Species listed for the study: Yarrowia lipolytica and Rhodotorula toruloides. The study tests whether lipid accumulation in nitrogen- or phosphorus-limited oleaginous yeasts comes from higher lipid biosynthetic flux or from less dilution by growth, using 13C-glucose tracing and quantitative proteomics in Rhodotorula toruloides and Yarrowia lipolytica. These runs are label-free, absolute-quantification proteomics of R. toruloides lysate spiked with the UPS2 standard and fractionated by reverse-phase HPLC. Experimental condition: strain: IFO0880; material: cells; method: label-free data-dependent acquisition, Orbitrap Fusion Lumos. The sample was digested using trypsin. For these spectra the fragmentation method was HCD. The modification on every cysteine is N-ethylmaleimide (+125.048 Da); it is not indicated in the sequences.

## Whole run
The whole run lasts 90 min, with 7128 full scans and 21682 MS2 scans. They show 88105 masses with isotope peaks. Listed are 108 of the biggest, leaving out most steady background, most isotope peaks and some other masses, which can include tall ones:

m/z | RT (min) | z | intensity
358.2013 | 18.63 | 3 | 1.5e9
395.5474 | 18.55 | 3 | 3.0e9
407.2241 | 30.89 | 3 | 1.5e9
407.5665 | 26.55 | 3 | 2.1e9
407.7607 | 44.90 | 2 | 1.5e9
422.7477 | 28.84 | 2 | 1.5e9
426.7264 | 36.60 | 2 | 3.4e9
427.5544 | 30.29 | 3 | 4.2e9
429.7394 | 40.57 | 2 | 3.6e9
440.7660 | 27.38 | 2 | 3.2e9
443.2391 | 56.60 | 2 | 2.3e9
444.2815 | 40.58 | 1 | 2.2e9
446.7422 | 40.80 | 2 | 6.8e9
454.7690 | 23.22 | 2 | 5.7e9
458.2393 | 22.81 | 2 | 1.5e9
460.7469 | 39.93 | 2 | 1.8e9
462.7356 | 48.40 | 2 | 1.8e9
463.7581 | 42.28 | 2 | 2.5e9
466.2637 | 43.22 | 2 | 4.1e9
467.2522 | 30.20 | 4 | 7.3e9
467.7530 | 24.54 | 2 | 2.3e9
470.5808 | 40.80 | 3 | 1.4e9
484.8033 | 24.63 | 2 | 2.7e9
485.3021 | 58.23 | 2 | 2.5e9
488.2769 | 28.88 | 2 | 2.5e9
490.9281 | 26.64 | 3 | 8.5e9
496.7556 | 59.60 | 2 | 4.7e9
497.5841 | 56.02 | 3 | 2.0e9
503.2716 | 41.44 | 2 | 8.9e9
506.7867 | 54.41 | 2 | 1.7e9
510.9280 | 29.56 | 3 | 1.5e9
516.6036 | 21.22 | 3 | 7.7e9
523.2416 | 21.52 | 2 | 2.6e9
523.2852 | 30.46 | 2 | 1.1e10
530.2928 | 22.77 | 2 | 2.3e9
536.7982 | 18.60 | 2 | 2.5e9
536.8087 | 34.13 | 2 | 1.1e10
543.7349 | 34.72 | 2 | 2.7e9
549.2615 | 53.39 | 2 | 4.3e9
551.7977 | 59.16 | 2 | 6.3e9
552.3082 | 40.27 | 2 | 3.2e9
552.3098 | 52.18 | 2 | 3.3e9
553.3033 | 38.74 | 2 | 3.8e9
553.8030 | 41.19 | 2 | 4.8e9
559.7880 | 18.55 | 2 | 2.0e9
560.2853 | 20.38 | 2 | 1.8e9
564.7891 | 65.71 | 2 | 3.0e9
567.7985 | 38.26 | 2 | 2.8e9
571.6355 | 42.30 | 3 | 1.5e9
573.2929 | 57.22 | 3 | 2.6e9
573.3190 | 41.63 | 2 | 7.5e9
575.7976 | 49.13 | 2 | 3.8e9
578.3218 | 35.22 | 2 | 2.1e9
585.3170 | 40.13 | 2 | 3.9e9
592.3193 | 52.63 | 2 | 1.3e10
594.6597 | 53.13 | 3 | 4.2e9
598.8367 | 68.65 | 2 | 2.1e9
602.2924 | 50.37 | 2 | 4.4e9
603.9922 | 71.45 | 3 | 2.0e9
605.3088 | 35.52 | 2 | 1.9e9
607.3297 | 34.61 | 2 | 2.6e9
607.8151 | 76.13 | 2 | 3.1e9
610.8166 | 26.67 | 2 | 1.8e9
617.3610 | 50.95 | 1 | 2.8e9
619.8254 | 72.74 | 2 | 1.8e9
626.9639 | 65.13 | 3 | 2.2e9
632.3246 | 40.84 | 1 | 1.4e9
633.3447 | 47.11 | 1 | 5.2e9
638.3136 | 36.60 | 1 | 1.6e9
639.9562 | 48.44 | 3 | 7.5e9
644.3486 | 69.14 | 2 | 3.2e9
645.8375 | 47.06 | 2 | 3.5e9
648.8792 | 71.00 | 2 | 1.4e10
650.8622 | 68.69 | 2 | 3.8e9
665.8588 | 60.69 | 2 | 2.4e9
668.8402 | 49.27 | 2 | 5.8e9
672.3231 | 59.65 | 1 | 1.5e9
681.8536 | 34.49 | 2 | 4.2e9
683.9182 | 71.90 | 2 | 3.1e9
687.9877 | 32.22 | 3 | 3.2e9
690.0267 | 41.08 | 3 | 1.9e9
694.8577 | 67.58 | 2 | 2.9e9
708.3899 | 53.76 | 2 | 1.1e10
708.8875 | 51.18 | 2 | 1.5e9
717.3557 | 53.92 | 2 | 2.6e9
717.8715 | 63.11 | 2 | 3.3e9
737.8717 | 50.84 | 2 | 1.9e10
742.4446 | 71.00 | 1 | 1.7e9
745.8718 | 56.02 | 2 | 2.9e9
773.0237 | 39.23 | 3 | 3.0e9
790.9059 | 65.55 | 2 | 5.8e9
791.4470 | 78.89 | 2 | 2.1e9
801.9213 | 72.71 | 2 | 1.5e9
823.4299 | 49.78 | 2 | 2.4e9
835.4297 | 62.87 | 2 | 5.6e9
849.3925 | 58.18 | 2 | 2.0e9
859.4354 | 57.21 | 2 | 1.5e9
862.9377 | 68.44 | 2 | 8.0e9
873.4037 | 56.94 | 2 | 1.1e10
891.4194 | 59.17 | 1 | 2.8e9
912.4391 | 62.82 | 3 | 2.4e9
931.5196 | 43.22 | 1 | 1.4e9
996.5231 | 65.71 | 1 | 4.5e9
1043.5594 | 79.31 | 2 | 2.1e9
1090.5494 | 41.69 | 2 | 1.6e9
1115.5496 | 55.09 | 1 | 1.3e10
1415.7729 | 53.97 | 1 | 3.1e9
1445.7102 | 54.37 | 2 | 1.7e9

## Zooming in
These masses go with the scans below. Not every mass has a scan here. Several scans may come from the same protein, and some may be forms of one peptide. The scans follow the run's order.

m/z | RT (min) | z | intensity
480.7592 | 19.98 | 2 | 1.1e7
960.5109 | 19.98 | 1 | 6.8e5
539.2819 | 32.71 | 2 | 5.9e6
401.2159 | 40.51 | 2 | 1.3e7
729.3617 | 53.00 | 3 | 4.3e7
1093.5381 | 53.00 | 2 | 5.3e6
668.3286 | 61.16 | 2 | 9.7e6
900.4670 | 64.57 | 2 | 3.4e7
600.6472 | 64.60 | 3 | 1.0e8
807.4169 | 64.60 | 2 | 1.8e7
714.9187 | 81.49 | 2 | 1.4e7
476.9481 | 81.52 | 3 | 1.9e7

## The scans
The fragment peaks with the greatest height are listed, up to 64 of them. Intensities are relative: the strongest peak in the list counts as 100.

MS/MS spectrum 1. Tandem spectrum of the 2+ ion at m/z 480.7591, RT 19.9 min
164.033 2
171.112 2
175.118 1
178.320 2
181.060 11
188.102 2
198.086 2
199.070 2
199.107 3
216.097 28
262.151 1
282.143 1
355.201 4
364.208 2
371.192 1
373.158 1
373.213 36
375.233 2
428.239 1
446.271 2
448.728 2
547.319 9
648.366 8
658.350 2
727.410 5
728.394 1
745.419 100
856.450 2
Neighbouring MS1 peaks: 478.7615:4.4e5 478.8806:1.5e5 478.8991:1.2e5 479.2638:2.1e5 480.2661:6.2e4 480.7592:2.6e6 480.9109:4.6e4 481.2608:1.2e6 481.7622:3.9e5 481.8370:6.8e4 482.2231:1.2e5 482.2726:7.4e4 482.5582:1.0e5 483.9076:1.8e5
Fragment matches: 745.419 (y7), 373.213 (y7^2), 216.097 (b2), 547.319 (y5), 648.366 (y6), 727.410 (y7-H2O), 199.107 (internal PT), 199.070 (b2-NH3), 446.271 (y4), 364.208 (y7-H2O^2), 171.112 (internal PT-CO), 856.450 (y8-NH3), 198.086 (b2-H2O), 188.102 (a2), 375.233 (y3), 175.118 (y1), 428.239 (y8-H2O^2), 371.192 (internal PTTA), 262.151 (y2), 728.394 (y7-NH3)
Candidates:
1. SQPTTAISR - confident, 99%
Source protein: RHTO0S05e04038g1_1 (RHTO0S_05e04038g, A0A061ASA4)

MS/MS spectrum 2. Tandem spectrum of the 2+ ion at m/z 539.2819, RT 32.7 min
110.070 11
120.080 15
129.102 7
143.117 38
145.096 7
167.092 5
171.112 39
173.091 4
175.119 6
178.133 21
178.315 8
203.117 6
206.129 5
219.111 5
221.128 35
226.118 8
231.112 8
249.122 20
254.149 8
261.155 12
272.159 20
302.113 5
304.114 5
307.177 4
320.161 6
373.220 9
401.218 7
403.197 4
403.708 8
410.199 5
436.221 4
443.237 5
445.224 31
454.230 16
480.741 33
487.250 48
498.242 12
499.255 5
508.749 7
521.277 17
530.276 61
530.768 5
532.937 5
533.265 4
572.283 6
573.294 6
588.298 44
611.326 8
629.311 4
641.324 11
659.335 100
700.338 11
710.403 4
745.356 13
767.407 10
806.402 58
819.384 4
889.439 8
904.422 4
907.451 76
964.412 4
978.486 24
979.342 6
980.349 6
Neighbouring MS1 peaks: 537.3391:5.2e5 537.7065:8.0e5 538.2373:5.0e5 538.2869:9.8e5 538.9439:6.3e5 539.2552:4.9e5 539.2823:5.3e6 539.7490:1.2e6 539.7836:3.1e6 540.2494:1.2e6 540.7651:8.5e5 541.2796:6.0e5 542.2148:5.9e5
Fragment matches: 659.335 (y7), 907.451 (y9), 530.276 (precursor-H2O^2), 806.402 (y8), 487.250 (y5), 588.298 (y6), 171.112 (b2), 143.117 (a2), 221.128 (internal TF-CO), 480.741 (y10-H2O^2), 445.224 (y9-H2O^2), 978.486 (y10), 272.159 (b3), 249.122 (internal TF), 454.230 (y9^2), 120.080 (Imm-F), 261.155 (y3), 641.324 (y7-H2O), 403.708 (y8^2), 231.112 (internal TF-H2O), 254.149 (b3-H2O), 889.439 (y9-H2O), 129.102 (y1-H2O), 401.218 (b4-H2O), 145.096 (internal AT-CO), 320.161 (internal ATF), 530.768 (precursor-NH3^2), 219.111 (internal FA), 173.091 (internal AT)
Candidates:
1. VATFATPEGGK - confident, 99%
Source protein: Sulfide:quinone oxidoreductase, mitochondrial (AAT19DRAFT_13564, A0A2T0ABX1)

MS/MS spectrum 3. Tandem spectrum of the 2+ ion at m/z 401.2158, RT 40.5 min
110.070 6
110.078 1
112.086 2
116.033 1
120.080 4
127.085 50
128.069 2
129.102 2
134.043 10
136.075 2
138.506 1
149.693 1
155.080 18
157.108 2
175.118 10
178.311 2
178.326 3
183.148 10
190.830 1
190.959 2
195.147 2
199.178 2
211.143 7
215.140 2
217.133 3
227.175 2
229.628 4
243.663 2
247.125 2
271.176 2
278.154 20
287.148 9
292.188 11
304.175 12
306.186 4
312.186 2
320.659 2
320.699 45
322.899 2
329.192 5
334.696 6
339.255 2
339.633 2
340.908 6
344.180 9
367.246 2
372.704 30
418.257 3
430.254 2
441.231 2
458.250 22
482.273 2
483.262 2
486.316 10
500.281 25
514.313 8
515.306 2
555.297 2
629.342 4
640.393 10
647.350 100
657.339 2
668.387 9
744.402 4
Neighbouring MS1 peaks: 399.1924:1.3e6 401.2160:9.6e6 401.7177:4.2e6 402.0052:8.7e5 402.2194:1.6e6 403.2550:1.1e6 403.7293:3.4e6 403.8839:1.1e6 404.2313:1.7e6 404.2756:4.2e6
Fragment matches: 647.350 (y5), 127.085 (a2), 372.704 (y6^2), 500.281 (y4), 458.250 (b4), 278.154 (b5^2), 155.080 (b2), 304.175 (internal FR), 134.043 (y1), 640.393 (a6), 183.148 (internal PI-CO), 344.180 (y3), 668.387 (b6), 514.313 (internal FRPI), 211.143 (internal PI), 334.696 (b6^2), 229.628 (b4^2), 120.080 (Imm-F), 744.402 (y6), 629.342 (y5-H2O), 112.086 (Imm-R-NH3), 482.273 (y4-H2O), 483.262 (y4-NH3), 441.231 (b4-NH3), 555.297 (b5), 430.254 (a4), 367.246 (internal RPI), 247.125 (y2), 116.033 (y1-H2O)
Candidates:
1. GPFRPID - confident, 99%
Source protein: Sulfide:quinone oxidoreductase, mitochondrial (AAT19DRAFT_13564, A0A2T0ABX1)

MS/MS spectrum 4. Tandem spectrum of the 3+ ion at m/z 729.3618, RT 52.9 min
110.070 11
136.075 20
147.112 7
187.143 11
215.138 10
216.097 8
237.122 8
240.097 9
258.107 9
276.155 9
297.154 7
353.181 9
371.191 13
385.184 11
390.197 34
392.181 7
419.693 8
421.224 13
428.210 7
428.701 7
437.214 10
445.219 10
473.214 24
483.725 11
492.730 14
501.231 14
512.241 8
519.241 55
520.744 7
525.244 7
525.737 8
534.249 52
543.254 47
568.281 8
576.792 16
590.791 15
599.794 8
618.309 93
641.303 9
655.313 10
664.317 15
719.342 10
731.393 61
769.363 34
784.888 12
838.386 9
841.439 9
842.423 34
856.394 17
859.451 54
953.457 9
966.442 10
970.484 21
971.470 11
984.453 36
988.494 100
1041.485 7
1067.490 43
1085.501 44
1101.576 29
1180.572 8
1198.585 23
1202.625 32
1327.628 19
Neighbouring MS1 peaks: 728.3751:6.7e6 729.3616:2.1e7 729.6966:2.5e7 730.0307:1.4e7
Fragment matches: 988.494 (y8), 618.309 (y5), 731.393 (y6), 519.241 (y4), 859.451 (y7), 534.249 (b10-H2O^2), 543.254 (b10^2), 1085.501 (b10), 1067.490 (b10-H2O), 984.453 (b9), 769.363 (b7), 390.197 (y3), 842.423 (y7-NH3), 1202.625 (y10), 1101.576 (y9), 473.214 (b4), 1198.585 (b11), 970.484 (y8-H2O), 136.075 (Imm-Y), 1327.628 (b12), 856.394 (b8), 590.791 (b11-H2O^2), 664.317 (b12^2), 501.231 (y4-H2O), 492.730 (b9^2), 421.224 (y7-H2O^2), 371.191 (internal LEQ), 784.888 (b14^2), 385.184 (b7^2), 187.143 (internal TL-CO), 483.725 (b9-H2O^2), 971.470 (y8-NH3), 110.070 (Imm-H), 445.219 (a4), 655.313 (b12-H2O^2), 966.442 (b9-H2O), 215.138 (internal TL), 719.342 (b13-H2O^2), 641.303 (b6), 838.386 (b8-H2O), 258.107 (internal EQ), 841.439 (y7-H2O), 353.181 (internal LEQ-H2O), 240.097 (internal EQ-H2O), 276.155 (y2), 216.097 (internal QS), 1180.572 (b11-H2O), 237.122 (a2), 419.693 (b8-H2O^2), 599.794 (b11^2), 147.112 (y1), 428.701 (b8^2), 297.154 (internal PAQ)
Candidates:
1. YTAHPAQSQTLEQLVENEK - confident, 99%
Source protein: Glycolipid transfer protein domain-containing protein (AAT19DRAFT_13578, A0A2T0ABY6)

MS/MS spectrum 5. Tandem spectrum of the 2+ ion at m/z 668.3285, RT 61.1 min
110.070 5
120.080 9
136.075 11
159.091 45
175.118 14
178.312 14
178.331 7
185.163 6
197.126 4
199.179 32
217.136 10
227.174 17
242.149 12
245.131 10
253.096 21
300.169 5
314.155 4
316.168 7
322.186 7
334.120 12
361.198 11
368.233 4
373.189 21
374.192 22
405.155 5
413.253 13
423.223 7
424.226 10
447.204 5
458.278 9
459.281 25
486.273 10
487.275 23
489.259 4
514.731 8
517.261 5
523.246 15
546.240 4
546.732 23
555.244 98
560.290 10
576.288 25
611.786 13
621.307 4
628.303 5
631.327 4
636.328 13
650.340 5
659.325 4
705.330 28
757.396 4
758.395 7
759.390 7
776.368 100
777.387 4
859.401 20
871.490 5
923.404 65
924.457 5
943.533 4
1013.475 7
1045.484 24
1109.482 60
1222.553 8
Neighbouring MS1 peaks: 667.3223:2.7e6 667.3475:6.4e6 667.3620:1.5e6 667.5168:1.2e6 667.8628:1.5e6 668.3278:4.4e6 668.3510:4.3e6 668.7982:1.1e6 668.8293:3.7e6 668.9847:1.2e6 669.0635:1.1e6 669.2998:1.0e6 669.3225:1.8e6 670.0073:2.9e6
Fragment matches: 776.368 (y6), 555.244 (y8^2), 923.404 (y7), 1109.482 (y8), 159.091 (Imm-W), 199.179 (a2), 705.330 (y5), 576.288 (y4), 1045.484 (y8-CH4SO), 546.732 (y8-NH3^2), 859.401 (y7-CH4SO), 227.174 (b2), 523.246 (y8-CH4SO^2), 175.118 (y1), 611.786 (y9^2), 413.253 (b3), 636.328 (precursor-CH4SO^2), 334.120 (internal WM(ox)), 361.198 (y2), 560.290 (b4), 447.204 (internal LWM(ox)), 300.169 (internal LW), 405.155 (internal WM(ox)A), 489.259 (y3), 659.325 (precursor-H2O^2), 546.240 (y8-H2O^2), 631.327 (b5)
Candidates:
1. ILWM(ox)AESQWR - confident, 99%
Source protein: Sulfide:quinone oxidoreductase, mitochondrial (AAT19DRAFT_13564, A0A2T0ABX1)

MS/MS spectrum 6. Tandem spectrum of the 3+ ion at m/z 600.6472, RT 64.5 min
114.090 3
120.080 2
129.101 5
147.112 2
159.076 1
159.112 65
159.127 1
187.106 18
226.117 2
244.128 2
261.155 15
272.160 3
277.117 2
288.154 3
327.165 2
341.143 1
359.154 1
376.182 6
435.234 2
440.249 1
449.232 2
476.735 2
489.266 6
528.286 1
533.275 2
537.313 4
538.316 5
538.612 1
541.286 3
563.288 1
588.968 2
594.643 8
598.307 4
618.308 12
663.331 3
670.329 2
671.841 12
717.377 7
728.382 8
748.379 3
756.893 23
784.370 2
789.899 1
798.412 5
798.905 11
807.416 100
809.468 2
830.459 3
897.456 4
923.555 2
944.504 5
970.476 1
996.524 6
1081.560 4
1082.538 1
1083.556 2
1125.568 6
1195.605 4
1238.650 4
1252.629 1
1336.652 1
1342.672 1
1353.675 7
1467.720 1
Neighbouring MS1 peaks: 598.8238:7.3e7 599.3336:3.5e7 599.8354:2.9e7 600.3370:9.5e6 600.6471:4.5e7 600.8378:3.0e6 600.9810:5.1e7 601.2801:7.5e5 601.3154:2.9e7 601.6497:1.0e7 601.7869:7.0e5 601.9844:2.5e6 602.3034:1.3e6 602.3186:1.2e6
Fragment matches: 807.416 (y14^2), 159.112 (a2), 756.893 (y13^2), 187.106 (b2), 261.155 (y2), 618.308 (y5), 671.841 (y11^2), 798.905 (y14-NH3^2), 594.643 (precursor-H2O^3), 728.382 (y12^2), 717.377 (y6), 376.182 (y3), 489.266 (y4), 129.101 (y1-H2O), 944.504 (y8), 798.412 (y14-H2O^2), 598.307 (y10^2), 1081.560 (y9), 1195.605 (y10), 541.286 (y9^2), 748.379 (y13-NH3^2), 830.459 (y7), 288.154 (b3), 663.331 (y11-NH3^2), 272.160 (internal TGL), 244.128 (y2-NH3), 533.275 (b10-H2O^2), 120.080 (Imm-F), 327.165 (b4-H2O), 147.112 (y1), 1083.556 (b10), 476.735 (b9-H2O^2), 440.249 (b5-H2O), 538.612 (y14^3), 159.076 (internal TG), 359.154 (y3-NH3), 970.476 (b9), 1342.672 (y11)
Candidates:
1. SVTGLFNHNLVEIDNK - confident, 99%
Source protein: Sulfide:quinone oxidoreductase, mitochondrial (AAT19DRAFT_13564, A0A2T0ABX1)

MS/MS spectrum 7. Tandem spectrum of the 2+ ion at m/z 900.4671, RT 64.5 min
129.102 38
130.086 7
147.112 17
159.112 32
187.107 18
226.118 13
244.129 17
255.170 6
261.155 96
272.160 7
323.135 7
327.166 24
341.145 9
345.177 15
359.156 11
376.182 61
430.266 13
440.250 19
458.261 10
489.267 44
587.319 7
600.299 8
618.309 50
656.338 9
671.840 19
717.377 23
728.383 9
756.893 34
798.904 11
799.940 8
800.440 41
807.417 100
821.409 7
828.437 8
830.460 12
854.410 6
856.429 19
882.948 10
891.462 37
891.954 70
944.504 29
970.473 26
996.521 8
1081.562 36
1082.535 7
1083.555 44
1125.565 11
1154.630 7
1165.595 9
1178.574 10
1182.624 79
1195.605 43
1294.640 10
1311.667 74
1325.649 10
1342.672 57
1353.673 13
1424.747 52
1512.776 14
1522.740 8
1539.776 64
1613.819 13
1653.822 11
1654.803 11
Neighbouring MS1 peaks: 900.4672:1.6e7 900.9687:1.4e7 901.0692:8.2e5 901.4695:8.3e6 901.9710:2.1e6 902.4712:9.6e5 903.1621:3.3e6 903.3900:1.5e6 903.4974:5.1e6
Same neutral mass as scan 6, at another charge and at about the same time. Shared peaks include that scan's y8, y9, y10, y11, y11^2, y12^2, y13^2 and y14^2.
Fragment matches: 807.417 (y14^2), 261.155 (y2), 1182.624 (b11), 1311.667 (b12), 891.954 (precursor-NH3^2), 1539.776 (b14), 376.182 (y3), 1342.672 (y11), 1424.747 (b13), 618.309 (y5), 1083.555 (b10), 489.267 (y4), 1195.605 (y10), 129.102 (y1-H2O), 891.462 (precursor-H2O^2), 1081.562 (y9), 756.893 (y13^2), 159.112 (a2), 944.504 (y8), 970.473 (b9), 327.166 (b4-H2O), 717.377 (y6), 671.840 (y11^2), 856.429 (b8), 440.250 (b5-H2O), 187.107 (b2), 147.112 (y1), 244.129 (y2-NH3), 345.177 (b4), 1512.776 (y13), 430.266 (a5), 1613.819 (y14), 830.460 (y7), 798.904 (y14-NH3^2), 1653.822 (b15), 359.156 (y3-NH3), 458.261 (b5), 1294.640 (b12-NH3), 1325.649 (y11-NH3), 1178.574 (y10-NH3), 728.383 (y12^2), 656.338 (b12^2), 1165.595 (b11-NH3), 1522.740 (b14-NH3), 828.437 (a8), 600.299 (y5-H2O), 1154.630 (a11), 130.086 (y1-NH3), 587.319 (b6-H2O), 272.160 (internal TGL)
Candidates:
1. SVTGLFNHNLVEIDNK - confident, 99%
Source protein: Sulfide:quinone oxidoreductase, mitochondrial (AAT19DRAFT_13564, A0A2T0ABX1)

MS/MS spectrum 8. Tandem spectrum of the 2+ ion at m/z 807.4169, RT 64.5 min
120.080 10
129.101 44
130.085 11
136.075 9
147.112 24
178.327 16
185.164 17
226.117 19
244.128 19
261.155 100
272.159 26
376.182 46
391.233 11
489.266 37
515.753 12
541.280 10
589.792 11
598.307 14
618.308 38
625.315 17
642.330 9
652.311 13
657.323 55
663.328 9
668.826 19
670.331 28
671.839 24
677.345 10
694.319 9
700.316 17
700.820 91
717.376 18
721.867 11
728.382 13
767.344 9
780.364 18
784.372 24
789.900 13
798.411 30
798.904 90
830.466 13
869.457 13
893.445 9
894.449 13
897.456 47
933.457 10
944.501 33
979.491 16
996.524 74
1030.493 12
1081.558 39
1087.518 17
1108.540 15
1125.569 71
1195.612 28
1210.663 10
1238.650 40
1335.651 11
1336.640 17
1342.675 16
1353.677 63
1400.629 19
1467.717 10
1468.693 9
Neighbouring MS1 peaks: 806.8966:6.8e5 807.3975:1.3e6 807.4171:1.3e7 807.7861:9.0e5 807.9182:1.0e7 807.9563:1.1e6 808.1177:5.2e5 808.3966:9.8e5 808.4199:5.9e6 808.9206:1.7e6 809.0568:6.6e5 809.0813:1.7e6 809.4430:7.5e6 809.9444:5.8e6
Relative to scan 7, the neutral mass is about 186.10 Da lighter. The two peak together, so the shorter may have broken off the longer in the ion source. The peaks in common include that scan's y6, y7, y8, y9, y10, y11, y11^2 and y12^2. Moved by the same mass: scan 7's b5 to 272.159 (b3 here), b8 to 670.331 (b6 here), b9 to 784.372 (b7 here), b10 to 897.456 (b8 here), b11 to 996.524 (b9 here).
Fragment matches: 261.155 (y2), 798.904 (precursor-NH3^2), 996.524 (b9), 1125.569 (b10), 1353.677 (b12), 897.456 (b8), 376.182 (y3), 129.101 (y1-H2O), 1238.650 (b11), 1081.558 (y9), 618.308 (y5), 489.266 (y4), 944.501 (y8), 798.411 (precursor-H2O^2), 670.331 (b6), 1195.612 (y10), 272.159 (b3), 671.839 (y11^2), 784.372 (b7), 147.112 (y1), 244.128 (y2-NH3), 668.826 (b12-NH3^2), 717.376 (y6), 1336.640 (b12-NH3), 1342.675 (y11), 979.491 (b9-NH3), 1108.540 (b10-NH3), 598.307 (y10^2), 728.382 (y12^2), 830.466 (y7), 652.311 (b6-H2O), 869.457 (a8), 1335.651 (b12-H2O), 130.085 (y1-NH3), 589.792 (y10-NH3^2), 120.080 (Imm-F), 1210.663 (a11), 677.345 (b12^2), 1467.717 (b13), 541.280 (y9^2), 663.328 (y11-NH3^2), 767.344 (b7-NH3)
Candidates:
1. TGLFNHNLVEIDNK - confident, 99%
Source protein: Sulfide:quinone oxidoreductase, mitochondrial (AAT19DRAFT_13564, A0A2T0ABX1)

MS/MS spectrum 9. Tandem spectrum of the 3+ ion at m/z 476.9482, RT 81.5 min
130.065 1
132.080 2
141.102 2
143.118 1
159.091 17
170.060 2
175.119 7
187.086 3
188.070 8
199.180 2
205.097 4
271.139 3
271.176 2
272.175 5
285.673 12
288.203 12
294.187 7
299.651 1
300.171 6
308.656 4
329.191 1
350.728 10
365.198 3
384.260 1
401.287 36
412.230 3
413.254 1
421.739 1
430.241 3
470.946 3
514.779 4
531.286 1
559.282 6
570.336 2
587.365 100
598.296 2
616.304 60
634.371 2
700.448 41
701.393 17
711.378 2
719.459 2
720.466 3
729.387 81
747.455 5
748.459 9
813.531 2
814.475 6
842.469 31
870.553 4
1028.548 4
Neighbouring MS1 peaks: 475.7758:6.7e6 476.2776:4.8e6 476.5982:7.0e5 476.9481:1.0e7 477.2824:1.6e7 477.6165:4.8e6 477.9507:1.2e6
Fragment matches: 587.365 (y4), 729.387 (b7), 616.304 (b6), 700.448 (y5), 401.287 (y3), 842.469 (b8), 701.393 (a7), 159.091 (Imm-W), 285.673 (y4-NH3^2), 288.203 (y2), 350.728 (y5^2), 175.119 (y1), 294.187 (y4^2), 559.282 (b5), 814.475 (a8), 300.171 (internal LW), 272.175 (internal LW-CO), 870.553 (y7), 1028.548 (b9), 308.656 (b6^2), 514.779 (b9^2), 412.230 (b4-H2O), 365.198 (b7^2), 271.139 (b5-H2O^2), 430.241 (b4), 470.946 (precursor-H2O^3), 711.378 (b7-H2O), 271.176 (y2-NH3), 813.531 (y6), 598.296 (b6-H2O), 570.336 (y4-NH3), 384.260 (y3-NH3), 421.739 (b8^2), 299.651 (b6-H2O^2), 531.286 (a5), 329.191 (b3), 413.254 (internal LLW)
Candidates:
1. RTATEGLLWLLR - confident, 99%
Source protein: Glycolipid transfer protein domain-containing protein (AAT19DRAFT_13578, A0A2T0ABY6)

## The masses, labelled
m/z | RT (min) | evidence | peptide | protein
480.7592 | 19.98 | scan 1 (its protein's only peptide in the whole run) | SQPTTAISR | RHTO0S05e04038g1_1 (A0A061ASA4) (rests on one peptide)
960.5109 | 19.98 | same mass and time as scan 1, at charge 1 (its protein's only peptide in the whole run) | SQPTTAISR | RHTO0S05e04038g1_1 (A0A061ASA4) (rests on one peptide)
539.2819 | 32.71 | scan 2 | VATFATPEGGK | Sulfide:quinone oxidoreductase, mitochondrial (A0A2T0ABX1)
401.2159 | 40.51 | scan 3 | GPFRPID | Sulfide:quinone oxidoreductase, mitochondrial (A0A2T0ABX1)
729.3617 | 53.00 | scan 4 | YTAHPAQSQTLEQLVENEK | Glycolipid transfer protein domain-containing protein (A0A2T0ABY6)
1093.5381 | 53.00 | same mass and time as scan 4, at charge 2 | YTAHPAQSQTLEQLVENEK | Glycolipid transfer protein domain-containing protein (A0A2T0ABY6)
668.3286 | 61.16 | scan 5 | ILWM(ox)AESQWR | Sulfide:quinone oxidoreductase, mitochondrial (A0A2T0ABX1)
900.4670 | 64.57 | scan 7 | SVTGLFNHNLVEIDNK | Sulfide:quinone oxidoreductase, mitochondrial (A0A2T0ABX1)
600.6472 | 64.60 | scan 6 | SVTGLFNHNLVEIDNK | Sulfide:quinone oxidoreductase, mitochondrial (A0A2T0ABX1)
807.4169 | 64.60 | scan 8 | TGLFNHNLVEIDNK | Sulfide:quinone oxidoreductase, mitochondrial (A0A2T0ABX1)
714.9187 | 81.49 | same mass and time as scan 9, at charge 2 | RTATEGLLWLLR | Glycolipid transfer protein domain-containing protein (A0A2T0ABY6)
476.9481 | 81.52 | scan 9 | RTATEGLLWLLR | Glycolipid transfer protein domain-containing protein (A0A2T0ABY6)

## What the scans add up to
- Scans 2, 3, 5, 6, 7 and 8: 5 peptides of Sulfide:quinone oxidoreductase, mitochondrial (AAT19DRAFT_13564, A0A2T0ABX1). These scans cover residues 203-212, 249-264, 267-277 and 436-442 of its 450 residues.
- Scans 4 and 9: 2 peptides of Glycolipid transfer protein domain-containing protein (AAT19DRAFT_13578, A0A2T0ABY6). These scans cover residues 64-82 and 87-98 of its 197 residues.